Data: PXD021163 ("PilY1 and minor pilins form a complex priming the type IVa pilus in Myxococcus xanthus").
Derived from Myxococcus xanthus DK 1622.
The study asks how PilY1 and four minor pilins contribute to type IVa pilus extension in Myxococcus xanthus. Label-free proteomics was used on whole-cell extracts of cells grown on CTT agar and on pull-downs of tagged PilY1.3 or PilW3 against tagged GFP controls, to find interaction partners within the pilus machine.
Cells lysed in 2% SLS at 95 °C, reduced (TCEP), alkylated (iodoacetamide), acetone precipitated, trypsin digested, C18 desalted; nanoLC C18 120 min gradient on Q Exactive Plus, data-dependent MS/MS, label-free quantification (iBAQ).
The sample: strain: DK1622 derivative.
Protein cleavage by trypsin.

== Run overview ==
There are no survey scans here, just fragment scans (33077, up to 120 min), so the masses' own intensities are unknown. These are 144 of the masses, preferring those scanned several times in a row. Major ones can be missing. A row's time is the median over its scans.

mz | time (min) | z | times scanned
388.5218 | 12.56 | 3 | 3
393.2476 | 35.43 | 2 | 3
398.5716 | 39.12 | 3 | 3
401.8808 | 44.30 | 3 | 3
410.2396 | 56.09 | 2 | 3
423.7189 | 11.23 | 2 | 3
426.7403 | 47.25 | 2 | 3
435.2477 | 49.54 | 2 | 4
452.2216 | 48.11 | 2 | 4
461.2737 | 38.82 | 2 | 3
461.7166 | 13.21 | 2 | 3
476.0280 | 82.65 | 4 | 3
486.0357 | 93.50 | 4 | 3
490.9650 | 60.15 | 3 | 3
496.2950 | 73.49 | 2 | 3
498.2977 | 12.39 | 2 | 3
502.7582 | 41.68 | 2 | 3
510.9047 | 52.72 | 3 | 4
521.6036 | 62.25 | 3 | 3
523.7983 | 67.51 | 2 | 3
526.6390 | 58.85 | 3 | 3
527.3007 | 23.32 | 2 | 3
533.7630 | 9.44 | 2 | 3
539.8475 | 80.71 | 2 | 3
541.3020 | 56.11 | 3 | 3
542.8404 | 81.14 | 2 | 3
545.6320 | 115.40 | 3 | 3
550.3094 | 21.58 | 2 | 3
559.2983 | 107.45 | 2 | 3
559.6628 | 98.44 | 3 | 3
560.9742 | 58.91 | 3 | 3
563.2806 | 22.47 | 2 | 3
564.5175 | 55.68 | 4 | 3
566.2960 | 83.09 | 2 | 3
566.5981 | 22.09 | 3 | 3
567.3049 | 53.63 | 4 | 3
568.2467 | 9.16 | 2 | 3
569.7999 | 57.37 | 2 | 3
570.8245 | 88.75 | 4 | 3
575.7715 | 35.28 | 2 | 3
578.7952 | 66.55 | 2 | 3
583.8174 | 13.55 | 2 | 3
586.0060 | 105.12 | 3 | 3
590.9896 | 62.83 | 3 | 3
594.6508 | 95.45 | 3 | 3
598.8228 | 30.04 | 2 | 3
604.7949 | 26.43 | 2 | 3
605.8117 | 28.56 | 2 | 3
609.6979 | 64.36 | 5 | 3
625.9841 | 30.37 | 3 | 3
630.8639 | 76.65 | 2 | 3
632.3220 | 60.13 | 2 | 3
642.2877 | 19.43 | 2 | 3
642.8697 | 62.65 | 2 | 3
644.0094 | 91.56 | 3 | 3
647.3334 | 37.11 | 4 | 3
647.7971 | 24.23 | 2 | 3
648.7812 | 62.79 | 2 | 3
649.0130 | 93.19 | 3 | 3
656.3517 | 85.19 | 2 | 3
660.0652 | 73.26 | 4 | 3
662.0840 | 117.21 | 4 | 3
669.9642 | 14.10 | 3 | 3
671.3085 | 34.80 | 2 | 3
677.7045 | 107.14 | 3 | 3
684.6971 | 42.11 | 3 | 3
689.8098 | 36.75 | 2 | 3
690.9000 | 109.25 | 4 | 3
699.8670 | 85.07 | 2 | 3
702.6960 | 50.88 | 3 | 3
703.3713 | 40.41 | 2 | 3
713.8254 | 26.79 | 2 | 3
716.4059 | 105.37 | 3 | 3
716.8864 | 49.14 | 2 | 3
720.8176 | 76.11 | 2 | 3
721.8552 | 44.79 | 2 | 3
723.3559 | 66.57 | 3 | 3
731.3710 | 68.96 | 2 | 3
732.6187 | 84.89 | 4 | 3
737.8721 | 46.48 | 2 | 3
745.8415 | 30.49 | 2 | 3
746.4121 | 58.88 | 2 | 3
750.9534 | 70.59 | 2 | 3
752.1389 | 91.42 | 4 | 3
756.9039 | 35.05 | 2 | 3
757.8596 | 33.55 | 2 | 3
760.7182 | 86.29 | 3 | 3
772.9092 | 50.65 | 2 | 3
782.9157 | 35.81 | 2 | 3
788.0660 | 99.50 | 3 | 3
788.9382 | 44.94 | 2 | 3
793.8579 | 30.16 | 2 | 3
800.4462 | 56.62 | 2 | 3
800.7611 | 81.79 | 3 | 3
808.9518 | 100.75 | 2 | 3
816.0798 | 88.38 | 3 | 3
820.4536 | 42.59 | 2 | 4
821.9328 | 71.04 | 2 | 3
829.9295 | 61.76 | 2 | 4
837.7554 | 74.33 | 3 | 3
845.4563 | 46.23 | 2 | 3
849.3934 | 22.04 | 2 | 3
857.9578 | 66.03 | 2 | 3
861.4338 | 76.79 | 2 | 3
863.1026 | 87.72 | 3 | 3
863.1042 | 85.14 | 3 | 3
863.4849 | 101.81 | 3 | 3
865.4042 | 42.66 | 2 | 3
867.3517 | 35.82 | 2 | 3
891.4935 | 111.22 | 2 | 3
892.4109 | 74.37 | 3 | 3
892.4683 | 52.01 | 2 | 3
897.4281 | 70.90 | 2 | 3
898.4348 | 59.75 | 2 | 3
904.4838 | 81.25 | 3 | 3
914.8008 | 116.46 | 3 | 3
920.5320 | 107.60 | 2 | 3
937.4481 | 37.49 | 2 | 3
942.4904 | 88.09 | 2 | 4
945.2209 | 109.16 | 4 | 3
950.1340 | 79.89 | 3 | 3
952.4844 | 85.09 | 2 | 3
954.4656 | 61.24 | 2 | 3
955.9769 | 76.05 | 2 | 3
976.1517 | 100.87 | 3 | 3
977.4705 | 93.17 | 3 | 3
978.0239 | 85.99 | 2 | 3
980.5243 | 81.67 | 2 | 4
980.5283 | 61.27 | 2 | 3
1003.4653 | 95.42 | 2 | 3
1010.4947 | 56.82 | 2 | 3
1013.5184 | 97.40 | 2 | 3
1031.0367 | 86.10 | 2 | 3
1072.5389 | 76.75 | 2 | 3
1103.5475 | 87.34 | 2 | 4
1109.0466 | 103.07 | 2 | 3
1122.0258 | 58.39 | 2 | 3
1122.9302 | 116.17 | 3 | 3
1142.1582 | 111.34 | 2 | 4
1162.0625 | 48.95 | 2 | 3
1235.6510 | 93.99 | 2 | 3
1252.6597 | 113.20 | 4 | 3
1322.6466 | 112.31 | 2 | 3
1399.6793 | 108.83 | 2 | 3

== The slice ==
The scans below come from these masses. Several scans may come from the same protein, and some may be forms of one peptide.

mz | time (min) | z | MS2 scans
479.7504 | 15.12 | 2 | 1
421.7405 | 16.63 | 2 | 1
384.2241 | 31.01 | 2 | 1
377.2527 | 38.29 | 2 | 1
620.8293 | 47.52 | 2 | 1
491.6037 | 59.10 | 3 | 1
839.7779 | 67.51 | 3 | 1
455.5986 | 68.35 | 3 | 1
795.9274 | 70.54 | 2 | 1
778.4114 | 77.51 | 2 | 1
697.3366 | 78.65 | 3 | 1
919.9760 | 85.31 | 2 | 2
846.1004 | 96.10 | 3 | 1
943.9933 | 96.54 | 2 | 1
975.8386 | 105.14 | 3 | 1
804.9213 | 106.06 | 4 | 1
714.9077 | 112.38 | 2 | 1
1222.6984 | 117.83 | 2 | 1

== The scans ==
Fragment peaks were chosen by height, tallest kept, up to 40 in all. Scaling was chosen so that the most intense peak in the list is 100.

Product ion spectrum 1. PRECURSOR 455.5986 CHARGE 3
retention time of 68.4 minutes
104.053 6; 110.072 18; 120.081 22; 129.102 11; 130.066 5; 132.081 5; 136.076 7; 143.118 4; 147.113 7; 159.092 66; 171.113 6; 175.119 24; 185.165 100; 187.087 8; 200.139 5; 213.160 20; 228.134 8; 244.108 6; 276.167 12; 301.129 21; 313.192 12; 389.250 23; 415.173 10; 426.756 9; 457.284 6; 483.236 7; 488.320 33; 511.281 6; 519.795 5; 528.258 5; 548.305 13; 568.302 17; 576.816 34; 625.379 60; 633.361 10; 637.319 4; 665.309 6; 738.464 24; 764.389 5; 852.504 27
Best candidate: VLGGWNLHVLTR, probability 99%
Source protein: Polyketide synthase type I (MXAN_4526, Q1D3S9)
Matched peaks:
104.053 6 = ?; 110.072 18 = Imm-H; 120.081 22 = ?; 129.102 11 = ?; 130.066 5 = ?; 132.081 5 = ?; 136.076 7 = ?; 143.118 4 = LG-CO internal; 147.113 7 = ?; 159.092 66 = Imm-W; 171.113 6 = LG internal; 175.119 24 = y1; 185.165 100 = a2; 187.087 8 = ?; 200.139 5 = NL-CO internal; 213.160 20 = b2; 228.134 8 = NL internal; 244.108 6 = GW internal; 276.167 12 = y2; 301.129 21 = WN internal; 313.192 12 = y5++; 389.250 23 = y3; 415.173 10 = GGWN internal; 426.756 9 = y7++; 457.284 6 = ?; 483.236 7 = ?; 488.320 33 = y4; 511.281 6 = y8-NH3++; 519.795 5 = y8++; 528.258 5 = ?; 548.305 13 = y9++; 568.302 17 = y10-NH3++; 576.816 34 = y10++; 625.379 60 = y5; 633.361 10 = y11++; 637.319 4 = ?; 665.309 6 = ?; 738.464 24 = y6; 764.389 5 = ?; 852.504 27 = y7

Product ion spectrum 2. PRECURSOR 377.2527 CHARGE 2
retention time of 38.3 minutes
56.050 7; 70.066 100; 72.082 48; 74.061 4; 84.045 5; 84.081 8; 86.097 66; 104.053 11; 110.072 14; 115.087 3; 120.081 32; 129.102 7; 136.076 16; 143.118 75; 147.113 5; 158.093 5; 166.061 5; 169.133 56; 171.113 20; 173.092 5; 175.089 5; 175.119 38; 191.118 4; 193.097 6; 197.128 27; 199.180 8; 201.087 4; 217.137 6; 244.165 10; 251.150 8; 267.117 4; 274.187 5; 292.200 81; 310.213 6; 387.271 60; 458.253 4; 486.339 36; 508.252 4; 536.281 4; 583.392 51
Best candidate: AVPVLVR, probability 99%
Source protein: PilG (pilG, O30384)
Matched peaks:
56.050 7 = ?; 70.066 100 = Imm-P; 72.082 48 = Imm-V; 74.061 4 = ?; 84.045 5 = ?; 84.081 8 = ?; 86.097 66 = Imm-L/I; 104.053 11 = ?; 110.072 14 = ?; 115.087 3 = ?; 120.081 32 = ?; 129.102 7 = ?; 136.076 16 = ?; 143.118 75 = a2; 147.113 5 = ?; 158.093 5 = y1-NH3; 166.061 5 = ?; 169.133 56 = VP-CO internal; 171.113 20 = b2; 173.092 5 = ?; 175.089 5 = ?; 175.119 38 = y1; 191.118 4 = ?; 193.097 6 = ?; 197.128 27 = VP internal; 199.180 8 = ?; 201.087 4 = ?; 217.137 6 = ?; 244.165 10 = ?; 251.150 8 = ?; 267.117 4 = ?; 274.187 5 = y2; 292.200 81 = y5++; 310.213 6 = PVL internal; 387.271 60 = y3; 458.253 4 = ?; 486.339 36 = y4; 508.252 4 = ?; 536.281 4 = ?; 583.392 51 = y5

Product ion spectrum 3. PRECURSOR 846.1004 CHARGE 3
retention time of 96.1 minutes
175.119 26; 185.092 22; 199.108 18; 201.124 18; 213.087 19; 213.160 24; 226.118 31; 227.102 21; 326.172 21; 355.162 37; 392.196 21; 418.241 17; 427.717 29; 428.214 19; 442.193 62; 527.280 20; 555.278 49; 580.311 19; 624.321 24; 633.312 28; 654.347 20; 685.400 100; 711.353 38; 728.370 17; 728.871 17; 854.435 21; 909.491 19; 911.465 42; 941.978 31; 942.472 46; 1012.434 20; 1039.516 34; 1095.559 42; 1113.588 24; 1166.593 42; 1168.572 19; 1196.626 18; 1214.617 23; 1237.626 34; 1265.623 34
Best candidate: SPQELVAQLDAFAAGESHPGLSVGR, probability 99%
Source protein: Polyketide synthase type I (MXAN_4526, Q1D3S9)
Matched peaks:
175.119 26 = y1; 185.092 22 = b2; 199.108 18 = ?; 201.124 18 = LS internal; 213.087 19 = ?; 213.160 24 = LV internal; 226.118 31 = PQ internal; 227.102 21 = ?; 326.172 21 = ?; 355.162 37 = PQE internal; 392.196 21 = ?; 418.241 17 = y4; 427.717 29 = ?; 428.214 19 = AQLD internal; 442.193 62 = b4; 527.280 20 = a5; 555.278 49 = b5; 580.311 19 = ?; 624.321 24 = ?; 633.312 28 = ?; 654.347 20 = b6; 685.400 100 = y7; 711.353 38 = ?; 728.370 17 = y15++; 728.871 17 = y15++ isotope; 854.435 21 = ?; 909.491 19 = y9; 911.465 42 = ?; 941.978 31 = y19++; 942.472 46 = y19++ isotope; 1012.434 20 = ?; 1039.516 34 = ?; 1095.559 42 = y11; 1113.588 24 = ?; 1166.593 42 = y12; 1168.572 19 = ?; 1196.626 18 = ?; 1214.617 23 = ?; 1237.626 34 = y13; 1265.623 34 = ?

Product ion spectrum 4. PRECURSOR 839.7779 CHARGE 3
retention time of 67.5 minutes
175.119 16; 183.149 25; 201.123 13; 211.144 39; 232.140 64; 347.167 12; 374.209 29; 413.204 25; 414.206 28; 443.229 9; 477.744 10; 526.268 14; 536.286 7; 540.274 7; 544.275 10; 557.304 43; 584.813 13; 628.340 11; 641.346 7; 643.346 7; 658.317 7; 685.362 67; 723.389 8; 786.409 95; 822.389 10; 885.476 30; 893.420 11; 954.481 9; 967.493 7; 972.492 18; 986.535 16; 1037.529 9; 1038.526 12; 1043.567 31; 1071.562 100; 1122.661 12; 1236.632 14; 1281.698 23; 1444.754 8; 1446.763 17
Best candidate: MAGIRPTGSTVPLYSTVTGAPIDGR, probability 99%
Source protein: Polyketide synthase type I (MXAN_4526, Q1D3S9)
Matched peaks:
175.119 16 = y1; 183.149 25 = PL-CO internal; 201.123 13 = TV internal; 211.144 39 = PL internal; 232.140 64 = y2; 347.167 12 = y3; 374.209 29 = PLY internal; 413.204 25 = ?; 414.206 28 = ?; 443.229 9 = y4-NH3; 477.744 10 = b10-H2O++; 526.268 14 = ?; 536.286 7 = b11++; 540.274 7 = y5-NH3; 544.275 10 = ?; 557.304 43 = y5; 584.813 13 = b12++; 628.340 11 = y6; 641.346 7 = b13++; 643.346 7 = ?; 658.317 7 = ?; 685.362 67 = y7; 723.389 8 = ?; 786.409 95 = y8; 822.389 10 = ?; 885.476 30 = y9; 893.420 11 = ?; 954.481 9 = b10-H2O; 967.493 7 = ?; 972.492 18 = b10; 986.535 16 = y10; 1037.529 9 = ?; 1038.526 12 = ?; 1043.567 31 = a11; 1071.562 100 = b11; 1122.661 12 = ?; 1236.632 14 = y12; 1281.698 23 = b13; 1444.754 8 = b14; 1446.763 17 = y14

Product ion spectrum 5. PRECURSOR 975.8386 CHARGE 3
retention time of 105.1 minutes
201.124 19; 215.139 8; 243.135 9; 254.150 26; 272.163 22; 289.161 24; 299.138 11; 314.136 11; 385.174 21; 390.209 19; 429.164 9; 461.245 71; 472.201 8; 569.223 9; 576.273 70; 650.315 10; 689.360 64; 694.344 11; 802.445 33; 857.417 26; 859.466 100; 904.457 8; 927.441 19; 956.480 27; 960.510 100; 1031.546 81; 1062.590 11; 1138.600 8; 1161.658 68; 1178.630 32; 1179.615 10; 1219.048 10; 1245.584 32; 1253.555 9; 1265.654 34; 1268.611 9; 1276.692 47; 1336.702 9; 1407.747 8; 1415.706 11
Best candidate: ASLLELGAAHVVDPTDASFATGLLDATGGR, probability 99%
Source protein: Polyketide synthase type I (MXAN_4526, Q1D3S9)
Matched peaks:
201.124 19 = SL internal; 215.139 8 = LE-CO internal; 243.135 9 = LE internal; 254.150 26 = b3-H2O; 272.163 22 = b3; 289.161 24 = y3; 299.138 11 = ?; 314.136 11 = DPT internal; 385.174 21 = PTDA internal; 390.209 19 = y4; 429.164 9 = DPTD internal; 461.245 71 = y5; 472.201 8 = PTDAS internal; 569.223 9 = ?; 576.273 70 = y6; 650.315 10 = ?; 689.360 64 = y7; 694.344 11 = ?; 802.445 33 = y8; 857.417 26 = ?; 859.466 100 = y9; 904.457 8 = ?; 927.441 19 = ?; 956.480 27 = ?; 960.510 100 = y10; 1031.546 81 = y11; 1062.590 11 = b11; 1138.600 8 = ?; 1161.658 68 = b12; 1178.630 32 = y12; 1179.615 10 = ?; 1219.048 10 = ?; 1245.584 32 = ?; 1253.555 9 = ?; 1265.654 34 = y13; 1268.611 9 = ?; 1276.692 47 = b13; 1336.702 9 = y14; 1407.747 8 = ?; 1415.706 11 = ?

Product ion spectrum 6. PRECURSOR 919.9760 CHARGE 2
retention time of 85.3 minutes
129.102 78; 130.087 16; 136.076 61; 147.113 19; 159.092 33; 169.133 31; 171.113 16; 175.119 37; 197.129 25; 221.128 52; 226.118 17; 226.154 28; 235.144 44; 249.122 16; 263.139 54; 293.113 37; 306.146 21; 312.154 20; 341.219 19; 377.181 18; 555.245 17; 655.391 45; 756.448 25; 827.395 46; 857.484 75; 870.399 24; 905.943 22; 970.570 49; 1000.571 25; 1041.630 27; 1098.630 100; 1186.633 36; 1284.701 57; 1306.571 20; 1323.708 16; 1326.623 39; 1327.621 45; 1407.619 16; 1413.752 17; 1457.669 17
Best candidate: YVYEWGAITTPVNLGR, probability 99%
Source protein: PilG (pilG, O30384)
Matched peaks:
129.102 78 = ?; 130.087 16 = ?; 136.076 61 = Imm-Y; 147.113 19 = ?; 159.092 33 = Imm-W; 169.133 31 = PV-CO internal; 171.113 16 = LG internal; 175.119 37 = y1; 197.129 25 = PV internal; 221.128 52 = ?; 226.118 17 = ?; 226.154 28 = ?; 235.144 44 = a2; 249.122 16 = ?; 263.139 54 = b2; 293.113 37 = YE internal; 306.146 21 = ?; 312.154 20 = ?; 341.219 19 = ?; 377.181 18 = ?; 555.245 17 = b4; 655.391 45 = y6; 756.448 25 = ?; 827.395 46 = ?; 857.484 75 = y8; 870.399 24 = ?; 905.943 22 = ?; 970.570 49 = y9; 1000.571 25 = ?; 1041.630 27 = ?; 1098.630 100 = y11; 1186.633 36 = ?; 1284.701 57 = y12; 1306.571 20 = ?; 1323.708 16 = ?; 1326.623 39 = ?; 1327.621 45 = ?; 1407.619 16 = ?; 1413.752 17 = y13; 1457.669 17 = ?

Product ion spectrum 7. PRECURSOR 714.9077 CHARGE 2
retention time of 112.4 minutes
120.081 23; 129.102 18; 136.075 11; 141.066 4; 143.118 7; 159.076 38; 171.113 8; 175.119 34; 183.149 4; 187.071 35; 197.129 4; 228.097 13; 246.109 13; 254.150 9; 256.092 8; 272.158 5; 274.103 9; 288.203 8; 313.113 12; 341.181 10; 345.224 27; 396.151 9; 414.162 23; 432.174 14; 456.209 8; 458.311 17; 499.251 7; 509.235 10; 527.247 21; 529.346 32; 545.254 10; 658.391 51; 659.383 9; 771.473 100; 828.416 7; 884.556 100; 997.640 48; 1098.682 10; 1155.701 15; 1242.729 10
Best candidate: DASGTLLLEALGLR, probability 99%
Source protein: Polyketide synthase type I (MXAN_4526, Q1D3S9)
Matched peaks:
120.081 23 = ?; 129.102 18 = ?; 136.075 11 = ?; 141.066 4 = ?; 143.118 7 = LG-CO internal; 159.076 38 = a2; 171.113 8 = LG internal; 175.119 34 = y1; 183.149 4 = ?; 187.071 35 = b2; 197.129 4 = ?; 228.097 13 = ?; 246.109 13 = a3; 254.150 9 = GTL-H2O internal; 256.092 8 = b3-H2O; 272.158 5 = GTL internal; 274.103 9 = b3; 288.203 8 = y2; 313.113 12 = b4-H2O; 341.181 10 = ?; 345.224 27 = y3; 396.151 9 = ?; 414.162 23 = b5-H2O; 432.174 14 = b5; 456.209 8 = ?; 458.311 17 = y4; 499.251 7 = ?; 509.235 10 = ?; 527.247 21 = b6-H2O; 529.346 32 = y5; 545.254 10 = b6; 658.391 51 = y6; 659.383 9 = ?; 771.473 100 = y7; 828.416 7 = ?; 884.556 100 = y8; 997.640 48 = y9; 1098.682 10 = y10; 1155.701 15 = y11; 1242.729 10 = y12

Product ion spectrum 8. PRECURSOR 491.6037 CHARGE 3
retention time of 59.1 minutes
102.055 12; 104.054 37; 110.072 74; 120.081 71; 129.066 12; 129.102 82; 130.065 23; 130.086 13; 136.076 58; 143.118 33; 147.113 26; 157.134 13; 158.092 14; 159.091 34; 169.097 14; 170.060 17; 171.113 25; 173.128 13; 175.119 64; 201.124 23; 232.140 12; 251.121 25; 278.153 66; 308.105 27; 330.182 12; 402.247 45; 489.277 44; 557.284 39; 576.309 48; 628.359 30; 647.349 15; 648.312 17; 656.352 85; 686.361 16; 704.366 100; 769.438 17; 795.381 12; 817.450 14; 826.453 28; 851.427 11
Best candidate: DRVWVLGASSGLGR, probability 99%
Source protein: Polyketide synthase type I (MXAN_4526, Q1D3S9)
Matched peaks:
102.055 12 = ?; 104.054 37 = ?; 110.072 74 = ?; 120.081 71 = ?; 129.066 12 = GA internal; 129.102 82 = ?; 130.065 23 = ?; 130.086 13 = ?; 136.076 58 = ?; 143.118 33 = LG-CO internal; 147.113 26 = ?; 157.134 13 = ?; 158.092 14 = y1-NH3; 159.091 34 = Imm-W; 169.097 14 = ?; 170.060 17 = ?; 171.113 25 = LG internal; 173.128 13 = ?; 175.119 64 = y1; 201.124 23 = ?; 232.140 12 = y2; 251.121 25 = ?; 278.153 66 = ?; 308.105 27 = ?; 330.182 12 = ?; 402.247 45 = y4; 489.277 44 = y5; 557.284 39 = b4; 576.309 48 = y6; 628.359 30 = a5; 647.349 15 = y7; 648.312 17 = ?; 656.352 85 = b5; 686.361 16 = y8-H2O; 704.366 100 = y8; 769.438 17 = b6; 795.381 12 = ?; 817.450 14 = y9; 826.453 28 = b7; 851.427 11 = ?

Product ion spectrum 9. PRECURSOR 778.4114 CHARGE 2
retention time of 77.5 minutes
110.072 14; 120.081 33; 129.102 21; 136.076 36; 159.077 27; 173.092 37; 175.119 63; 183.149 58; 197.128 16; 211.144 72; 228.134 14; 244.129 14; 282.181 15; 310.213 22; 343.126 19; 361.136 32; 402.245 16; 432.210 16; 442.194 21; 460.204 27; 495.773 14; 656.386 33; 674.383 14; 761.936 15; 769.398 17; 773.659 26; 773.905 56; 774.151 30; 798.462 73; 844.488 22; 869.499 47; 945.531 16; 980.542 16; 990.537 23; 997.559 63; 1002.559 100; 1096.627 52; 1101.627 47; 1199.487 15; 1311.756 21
Best candidate: SASDVVQAPLWGLGR, probability 99%
Source protein: Polyketide synthase type I (MXAN_4526, Q1D3S9)
Matched peaks:
110.072 14 = ?; 120.081 33 = ?; 129.102 21 = ?; 136.076 36 = ?; 159.077 27 = b2; 173.092 37 = ?; 175.119 63 = y1; 183.149 58 = ?; 197.128 16 = ?; 211.144 72 = ?; 228.134 14 = GLG internal; 244.129 14 = ?; 282.181 15 = APL internal; 310.213 22 = ?; 343.126 19 = b4-H2O; 361.136 32 = b4; 402.245 16 = y4; 432.210 16 = a5; 442.194 21 = b5-H2O; 460.204 27 = b5; 495.773 14 = ?; 656.386 33 = ?; 674.383 14 = ?; 761.936 15 = ?; 769.398 17 = ?; 773.659 26 = ?; 773.905 56 = ?; 774.151 30 = ?; 798.462 73 = y7; 844.488 22 = ?; 869.499 47 = y8; 945.531 16 = ?; 980.542 16 = ?; 990.537 23 = ?; 997.559 63 = y9; 1002.559 100 = ?; 1096.627 52 = y10; 1101.627 47 = ?; 1199.487 15 = ?; 1311.756 21 = ?
Probable co-eluting peptide: TAAPLVGTGIESIVAR/2 at m/z 777.95, with b2 173.092, b3 244.129, y6 674.383, y8 844.488, y9 945.531, y10 1002.559, y11 1101.627, y13 1311.756

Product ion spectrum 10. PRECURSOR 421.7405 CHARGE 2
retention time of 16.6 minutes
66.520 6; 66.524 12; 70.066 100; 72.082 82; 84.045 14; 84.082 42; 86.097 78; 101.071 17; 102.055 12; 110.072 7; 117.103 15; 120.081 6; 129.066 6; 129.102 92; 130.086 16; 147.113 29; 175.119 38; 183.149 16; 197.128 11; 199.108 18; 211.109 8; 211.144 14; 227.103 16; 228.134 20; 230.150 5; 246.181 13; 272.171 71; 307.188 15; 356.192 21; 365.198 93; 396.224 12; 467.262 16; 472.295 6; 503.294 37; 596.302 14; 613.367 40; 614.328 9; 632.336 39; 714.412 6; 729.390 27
Best candidate: LPESLGAR, probability 75%
Source protein: a variant or close relative of Polyketide synthase type I (MXAN_4526, Q1D3S9), if the peptide is right
Matched peaks:
66.520 6 = ?; 66.524 12 = ?; 70.066 100 = Imm-P; 72.082 82 = ?; 84.045 14 = Imm-E-H2O; 84.082 42 = ?; 86.097 78 = Imm-L/I; 101.071 17 = GA-CO internal; 102.055 12 = Imm-E; 110.072 7 = ?; 117.103 15 = ?; 120.081 6 = ?; 129.066 6 = GA internal; 129.102 92 = ?; 130.086 16 = ?; 147.113 29 = ?; 175.119 38 = y1; 183.149 16 = a2; 197.128 11 = ?; 199.108 18 = PE-CO internal; 211.109 8 = ?; 211.144 14 = b2; 227.103 16 = PE internal; 228.134 20 = ?; 230.150 5 = ?; 246.181 13 = ?; 272.171 71 = ?; 307.188 15 = ?; 356.192 21 = y7-H2O++; 365.198 93 = y7++; 396.224 12 = ?; 467.262 16 = ?; 472.295 6 = ?; 503.294 37 = y5; 596.302 14 = ?; 613.367 40 = ?; 614.328 9 = y6-H2O; 632.336 39 = y6; 714.412 6 = ?; 729.390 27 = y7

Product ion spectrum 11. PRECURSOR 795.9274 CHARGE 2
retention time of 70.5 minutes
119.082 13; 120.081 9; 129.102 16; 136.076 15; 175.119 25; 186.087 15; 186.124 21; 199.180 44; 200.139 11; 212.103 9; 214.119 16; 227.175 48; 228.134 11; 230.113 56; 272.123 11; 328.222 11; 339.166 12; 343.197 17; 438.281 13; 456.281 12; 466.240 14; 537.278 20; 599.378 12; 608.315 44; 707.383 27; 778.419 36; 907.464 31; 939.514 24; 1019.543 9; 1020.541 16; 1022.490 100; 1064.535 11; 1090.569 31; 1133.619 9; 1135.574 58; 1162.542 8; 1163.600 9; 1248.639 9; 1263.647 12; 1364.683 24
Best candidate: LLTQIDEAVAAYQR, probability 99%
Source protein: PilG (pilG, O30384)
Matched peaks:
119.082 13 = ?; 120.081 9 = ?; 129.102 16 = ?; 136.076 15 = Imm-Y; 175.119 25 = y1; 186.087 15 = ?; 186.124 21 = ?; 199.180 44 = a2; 200.139 11 = ?; 212.103 9 = TQ-H2O internal; 214.119 16 = ?; 227.175 48 = b2; 228.134 11 = ?; 230.113 56 = TQ internal; 272.123 11 = ?; 328.222 11 = b3; 339.166 12 = ?; 343.197 17 = LTQ internal; 438.281 13 = ?; 456.281 12 = b4; 466.240 14 = y3; 537.278 20 = y4; 599.378 12 = ?; 608.315 44 = y5; 707.383 27 = y6; 778.419 36 = y7; 907.464 31 = y8; 939.514 24 = ?; 1019.543 9 = ?; 1020.541 16 = ?; 1022.490 100 = y9; 1064.535 11 = ?; 1090.569 31 = ?; 1133.619 9 = ?; 1135.574 58 = y10; 1162.542 8 = ?; 1163.600 9 = ?; 1248.639 9 = ?; 1263.647 12 = ?; 1364.683 24 = y12

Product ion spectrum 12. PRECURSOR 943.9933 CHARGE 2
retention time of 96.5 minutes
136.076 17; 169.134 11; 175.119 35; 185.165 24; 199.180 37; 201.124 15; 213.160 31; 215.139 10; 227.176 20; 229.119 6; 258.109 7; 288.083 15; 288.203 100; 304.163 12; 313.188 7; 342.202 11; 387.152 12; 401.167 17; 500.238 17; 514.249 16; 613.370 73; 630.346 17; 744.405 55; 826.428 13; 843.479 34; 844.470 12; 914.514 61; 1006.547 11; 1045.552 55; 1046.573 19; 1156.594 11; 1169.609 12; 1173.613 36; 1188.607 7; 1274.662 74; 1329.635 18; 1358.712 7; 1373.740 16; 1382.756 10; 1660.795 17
Best candidate: LLDGDVTQMAVMPLDLR, probability 99%
Source protein: Polyketide synthase type I (MXAN_4526, Q1D3S9)
Matched peaks:
136.076 17 = ?; 169.134 11 = ?; 175.119 35 = y1; 185.165 24 = ?; 199.180 37 = a2; 201.124 15 = VT internal; 213.160 31 = ?; 215.139 10 = ?; 227.176 20 = b2; 229.119 6 = LD internal; 258.109 7 = ?; 288.083 15 = DGD internal; 288.203 100 = y2; 304.163 12 = ?; 313.188 7 = ?; 342.202 11 = b3; 387.152 12 = DGDV internal; 401.167 17 = LDGD internal; 500.238 17 = ?; 514.249 16 = b5; 613.370 73 = y5; 630.346 17 = ?; 744.405 55 = y6; 826.428 13 = ?; 843.479 34 = y7; 844.470 12 = ?; 914.514 61 = y8; 1006.547 11 = ?; 1045.552 55 = y9; 1046.573 19 = ?; 1156.594 11 = y10-NH3; 1169.609 12 = ?; 1173.613 36 = y10; 1188.607 7 = ?; 1274.662 74 = y11; 1329.635 18 = ?; 1358.712 7 = ?; 1373.740 16 = y12; 1382.756 10 = ?; 1660.795 17 = y15

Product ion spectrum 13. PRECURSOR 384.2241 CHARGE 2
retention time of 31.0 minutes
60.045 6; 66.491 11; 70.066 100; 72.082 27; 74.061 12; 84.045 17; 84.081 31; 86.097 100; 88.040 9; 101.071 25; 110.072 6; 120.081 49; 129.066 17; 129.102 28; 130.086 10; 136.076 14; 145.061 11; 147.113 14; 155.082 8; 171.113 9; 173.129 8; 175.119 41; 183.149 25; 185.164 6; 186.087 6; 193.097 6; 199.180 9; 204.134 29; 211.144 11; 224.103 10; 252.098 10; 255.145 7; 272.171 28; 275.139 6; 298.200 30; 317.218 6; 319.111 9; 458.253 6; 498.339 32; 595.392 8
Best candidate: DGPILPR, probability 98%
Source protein: PilG (pilG, O30384)
Matched peaks:
60.045 6 = ?; 66.491 11 = ?; 70.066 100 = Imm-P; 72.082 27 = ?; 74.061 12 = ?; 84.045 17 = ?; 84.081 31 = ?; 86.097 100 = Imm-L/I; 88.040 9 = a1; 101.071 25 = ?; 110.072 6 = ?; 120.081 49 = ?; 129.066 17 = ?; 129.102 28 = ?; 130.086 10 = ?; 136.076 14 = ?; 145.061 11 = a2; 147.113 14 = ?; 155.082 8 = GP internal; 171.113 9 = ?; 173.129 8 = ?; 175.119 41 = y1; 183.149 25 = PI-CO internal; 185.164 6 = ?; 186.087 6 = ?; 193.097 6 = ?; 199.180 9 = ?; 204.134 29 = ?; 211.144 11 = PI internal; 224.103 10 = ?; 252.098 10 = b3-H2O; 255.145 7 = y2-NH3; 272.171 28 = y2; 275.139 6 = ?; 298.200 30 = y5++; 317.218 6 = ?; 319.111 9 = ?; 458.253 6 = ?; 498.339 32 = y4; 595.392 8 = y5

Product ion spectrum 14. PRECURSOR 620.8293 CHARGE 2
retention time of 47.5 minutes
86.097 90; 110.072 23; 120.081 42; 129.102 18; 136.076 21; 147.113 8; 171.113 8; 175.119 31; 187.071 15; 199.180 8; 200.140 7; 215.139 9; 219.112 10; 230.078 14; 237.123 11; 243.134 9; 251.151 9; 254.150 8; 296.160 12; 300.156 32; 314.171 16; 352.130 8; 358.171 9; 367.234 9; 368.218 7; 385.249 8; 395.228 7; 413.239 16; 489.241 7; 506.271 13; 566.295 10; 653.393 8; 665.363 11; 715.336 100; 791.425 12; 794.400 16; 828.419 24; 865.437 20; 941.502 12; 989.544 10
Best candidate: EGLLLPEGQER, probability 99%
Source protein: Polyketide synthase type I (MXAN_4526, Q1D3S9)
Matched peaks:
86.097 90 = Imm-L/I; 110.072 23 = ?; 120.081 42 = ?; 129.102 18 = ?; 136.076 21 = ?; 147.113 8 = ?; 171.113 8 = GL internal; 175.119 31 = y1; 187.071 15 = b2; 199.180 8 = ?; 200.140 7 = ?; 215.139 9 = ?; 219.112 10 = ?; 230.078 14 = ?; 237.123 11 = ?; 243.134 9 = ?; 251.151 9 = ?; 254.150 8 = ?; 296.160 12 = ?; 300.156 32 = b3; 314.171 16 = ?; 352.130 8 = ?; 358.171 9 = y6++; 367.234 9 = ?; 368.218 7 = ?; 385.249 8 = ?; 395.228 7 = b4-H2O; 413.239 16 = b4; 489.241 7 = y4; 506.271 13 = ?; 566.295 10 = ?; 653.393 8 = ?; 665.363 11 = ?; 715.336 100 = y6; 791.425 12 = b8-H2O; 794.400 16 = ?; 828.419 24 = y7; 865.437 20 = ?; 941.502 12 = y8; 989.544 10 = ?
Probable co-eluting peptide: GGDFAEVYVER/2 at m/z 621.29, with b3 230.078, y4 566.295, y5 665.363, y6 794.400, y7 865.437

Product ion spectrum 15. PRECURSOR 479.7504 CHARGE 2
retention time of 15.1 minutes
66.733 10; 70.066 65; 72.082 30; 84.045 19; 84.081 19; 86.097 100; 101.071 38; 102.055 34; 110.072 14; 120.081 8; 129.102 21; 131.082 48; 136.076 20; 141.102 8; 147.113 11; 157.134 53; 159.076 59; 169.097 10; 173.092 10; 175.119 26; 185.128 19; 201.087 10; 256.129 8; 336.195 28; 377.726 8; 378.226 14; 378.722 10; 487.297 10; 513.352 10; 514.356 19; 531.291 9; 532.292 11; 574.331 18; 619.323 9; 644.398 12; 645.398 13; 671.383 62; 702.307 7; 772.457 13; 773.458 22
Best candidate: SAEPSALQR, probability 99%
Source protein: Polyketide synthase type I (MXAN_4526, Q1D3S9)
Matched peaks:
66.733 10 = ?; 70.066 65 = Imm-P; 72.082 30 = ?; 84.045 19 = Imm-E-H2O; 84.081 19 = ?; 86.097 100 = Imm-L/I; 101.071 38 = Imm-Q; 102.055 34 = Imm-E; 110.072 14 = ?; 120.081 8 = ?; 129.102 21 = ?; 131.082 48 = a2; 136.076 20 = ?; 141.102 8 = ?; 147.113 11 = ?; 157.134 53 = AL-CO internal; 159.076 59 = b2; 169.097 10 = ?; 173.092 10 = AE-CO internal; 175.119 26 = y1; 185.128 19 = AL internal; 201.087 10 = AE internal; 256.129 8 = PSA internal; 336.195 28 = y6++; 377.726 8 = ?; 378.226 14 = ?; 378.722 10 = ?; 487.297 10 = y4; 513.352 10 = ?; 514.356 19 = ?; 531.291 9 = ?; 532.292 11 = ?; 574.331 18 = y5; 619.323 9 = ?; 644.398 12 = ?; 645.398 13 = ?; 671.383 62 = y6; 702.307 7 = ?; 772.457 13 = ?; 773.458 22 = ?

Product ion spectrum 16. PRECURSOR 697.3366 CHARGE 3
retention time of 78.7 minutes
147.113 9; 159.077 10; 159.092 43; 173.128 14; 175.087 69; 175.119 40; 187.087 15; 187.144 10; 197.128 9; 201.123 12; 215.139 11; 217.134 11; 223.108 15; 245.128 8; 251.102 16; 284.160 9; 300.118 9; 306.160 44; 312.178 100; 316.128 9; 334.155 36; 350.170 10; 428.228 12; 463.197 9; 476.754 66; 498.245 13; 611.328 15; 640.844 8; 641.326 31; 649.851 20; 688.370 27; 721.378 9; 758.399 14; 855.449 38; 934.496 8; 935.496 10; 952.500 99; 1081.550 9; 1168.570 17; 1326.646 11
Best candidate: FWESTLSASEPPFLADHR, probability 99%
Source protein: Polyketide synthase type I (MXAN_4526, Q1D3S9)
Matched peaks:
147.113 9 = ?; 159.077 10 = SA internal; 159.092 43 = Imm-W; 173.128 14 = LS-CO internal; 175.087 69 = ?; 175.119 40 = y1; 187.087 15 = ?; 187.144 10 = TL-CO internal; 197.128 9 = TL-H2O internal; 201.123 12 = LS internal; 215.139 11 = TL internal; 217.134 11 = PF-CO internal; 223.108 15 = ?; 245.128 8 = PF internal; 251.102 16 = ?; 284.160 9 = ?; 300.118 9 = ?; 306.160 44 = a2; 312.178 100 = y2; 316.128 9 = WE internal; 334.155 36 = b2; 350.170 10 = ?; 428.228 12 = y7++; 463.197 9 = b3; 476.754 66 = y8++; 498.245 13 = y4; 611.328 15 = y5; 640.844 8 = ?; 641.326 31 = PPFLAD internal; 649.851 20 = ?; 688.370 27 = ?; 721.378 9 = ?; 758.399 14 = y6; 855.449 38 = y7; 934.496 8 = y8-H2O; 935.496 10 = ?; 952.500 99 = y8; 1081.550 9 = y9; 1168.570 17 = y10; 1326.646 11 = y12

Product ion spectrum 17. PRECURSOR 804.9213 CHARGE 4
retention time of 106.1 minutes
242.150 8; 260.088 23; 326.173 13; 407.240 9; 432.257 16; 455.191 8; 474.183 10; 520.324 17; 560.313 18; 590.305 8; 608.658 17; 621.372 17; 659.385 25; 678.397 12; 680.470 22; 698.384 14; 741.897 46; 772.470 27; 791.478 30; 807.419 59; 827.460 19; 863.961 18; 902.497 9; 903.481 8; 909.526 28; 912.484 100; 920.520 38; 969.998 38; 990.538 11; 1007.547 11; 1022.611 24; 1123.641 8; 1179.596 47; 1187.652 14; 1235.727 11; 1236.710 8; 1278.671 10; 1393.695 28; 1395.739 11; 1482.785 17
Best candidate: GVIHLTGLESGDVDPLMSC[Carbamidomethyl]GGVLHLVQGLSR, probability 99%
Source protein: Polyketide synthase type I (MXAN_4526, Q1D3S9)
Matched peaks:
242.150 8 = ?; 260.088 23 = SGD internal; 326.173 13 = DPL internal; 407.240 9 = b4; 432.257 16 = y4; 455.191 8 = ?; 474.183 10 = ?; 520.324 17 = b5; 560.313 18 = y5; 590.305 8 = b12++; 608.658 17 = y17+++; 621.372 17 = b6; 659.385 25 = y6; 678.397 12 = b7; 680.470 22 = ?; 698.384 14 = y13++; 741.897 46 = y14++; 772.470 27 = y7; 791.478 30 = b8; 807.419 59 = y15++; 827.460 19 = ?; 863.961 18 = y16++; 902.497 9 = ?; 903.481 8 = y17-H2O++; 909.526 28 = y8; 912.484 100 = y17++; 920.520 38 = b9; 969.998 38 = y18++; 990.538 11 = ?; 1007.547 11 = b10; 1022.611 24 = y9; 1123.641 8 = ?; 1179.596 47 = b12; 1187.652 14 = ?; 1235.727 11 = y12; 1236.710 8 = ?; 1278.671 10 = b13; 1393.695 28 = b14; 1395.739 11 = ?; 1482.785 17 = y14

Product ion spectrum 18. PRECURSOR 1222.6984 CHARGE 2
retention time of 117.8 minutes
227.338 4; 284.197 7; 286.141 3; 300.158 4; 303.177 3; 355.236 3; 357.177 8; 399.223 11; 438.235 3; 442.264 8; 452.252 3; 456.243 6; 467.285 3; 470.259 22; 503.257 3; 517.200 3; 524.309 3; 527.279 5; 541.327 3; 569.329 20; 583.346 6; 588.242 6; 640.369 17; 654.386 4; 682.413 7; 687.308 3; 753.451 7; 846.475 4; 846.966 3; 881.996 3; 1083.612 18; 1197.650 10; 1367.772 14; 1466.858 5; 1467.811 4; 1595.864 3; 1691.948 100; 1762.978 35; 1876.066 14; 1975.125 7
Best candidate: GLDLAVIAPGAVGLNPSLAVLAEGAR, probability 90%
Source protein: Polyketide synthase type I (MXAN_4526, Q1D3S9)
Matched peaks:
227.338 4 = ?; 284.197 7 = LAV internal; 286.141 3 = b3; 300.158 4 = DLA internal; 303.177 3 = y3; 355.236 3 = AVIA internal; 357.177 8 = ?; 399.223 11 = b4; 438.235 3 = ?; 442.264 8 = a5; 452.252 3 = b5-H2O; 456.243 6 = ?; 467.285 3 = ?; 470.259 22 = b5; 503.257 3 = y5; 517.200 3 = ?; 524.309 3 = ?; 527.279 5 = ?; 541.327 3 = ?; 569.329 20 = b6; 583.346 6 = ?; 588.242 6 = ?; 640.369 17 = ?; 654.386 4 = ?; 682.413 7 = b7; 687.308 3 = ?; 753.451 7 = b8; 846.475 4 = y18++; 846.966 3 = ?; 881.996 3 = y19++; 1083.612 18 = y11; 1197.650 10 = y12; 1367.772 14 = y14; 1466.858 5 = ?; 1467.811 4 = ?; 1595.864 3 = ?; 1691.948 100 = y18; 1762.978 35 = y19; 1876.066 14 = y20; 1975.125 7 = y21

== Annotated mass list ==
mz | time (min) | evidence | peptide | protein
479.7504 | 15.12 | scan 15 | SAEPSALQR | Polyketide synthase type I (Q1D3S9)
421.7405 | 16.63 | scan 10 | LPESLGAR (uncertain) | a variant or close relative of Polyketide synthase type I (Q1D3S9), if the peptide is right
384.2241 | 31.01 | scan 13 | DGPILPR | pilG
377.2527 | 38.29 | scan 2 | AVPVLVR | pilG
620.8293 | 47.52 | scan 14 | EGLLLPEGQER | Polyketide synthase type I (Q1D3S9)
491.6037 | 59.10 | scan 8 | DRVWVLGASSGLGR | Polyketide synthase type I (Q1D3S9)
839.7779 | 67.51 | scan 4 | MAGIRPTGSTVPLYSTVTGAPIDGR | Polyketide synthase type I (Q1D3S9)
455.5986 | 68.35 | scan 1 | VLGGWNLHVLTR | Polyketide synthase type I (Q1D3S9)
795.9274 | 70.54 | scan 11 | LLTQIDEAVAAYQR | pilG
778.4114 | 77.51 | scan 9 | SASDVVQAPLWGLGR | Polyketide synthase type I (Q1D3S9)
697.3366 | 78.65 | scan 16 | FWESTLSASEPPFLADHR | Polyketide synthase type I (Q1D3S9)
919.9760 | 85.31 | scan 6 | YVYEWGAITTPVNLGR | pilG
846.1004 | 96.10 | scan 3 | SPQELVAQLDAFAAGESHPGLSVGR | Polyketide synthase type I (Q1D3S9)
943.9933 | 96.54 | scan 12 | LLDGDVTQMAVMPLDLR | Polyketide synthase type I (Q1D3S9)
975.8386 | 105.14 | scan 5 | ASLLELGAAHVVDPTDASFATGLLDATGGR | Polyketide synthase type I (Q1D3S9)
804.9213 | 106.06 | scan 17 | GVIHLTGLESGDVDPLMSC[Carbamidomethyl]GGVLHLVQGLSR | Polyketide synthase type I (Q1D3S9)
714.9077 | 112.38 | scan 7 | DASGTLLLEALGLR | Polyketide synthase type I (Q1D3S9)
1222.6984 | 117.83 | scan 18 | GLDLAVIAPGAVGLNPSLAVLAEGAR | Polyketide synthase type I (Q1D3S9)

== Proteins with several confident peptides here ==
- Scans 1, 3, 4, 5, 7, 8, 9, 12, 14, 15, 16, 17 and 18: 13 peptides of Polyketide synthase type I (MXAN_4526, Q1D3S9). These scans cover residues 7-15, 534-558, 775-799, 951-968, 1006-1016, 1201-1214, 1319-1349, 1373-1387, 1591-1604, 1628-1683, 1880-1891 and 1981-1997 of its 2146 residues. Scan 10 may belong here too.
- Scans 2, 6, 11 and 13: 4 peptides of PilG (pilG, O30384). These scans cover residues 56-62, 117-132, 242-255 and 263-269 of its 331 residues.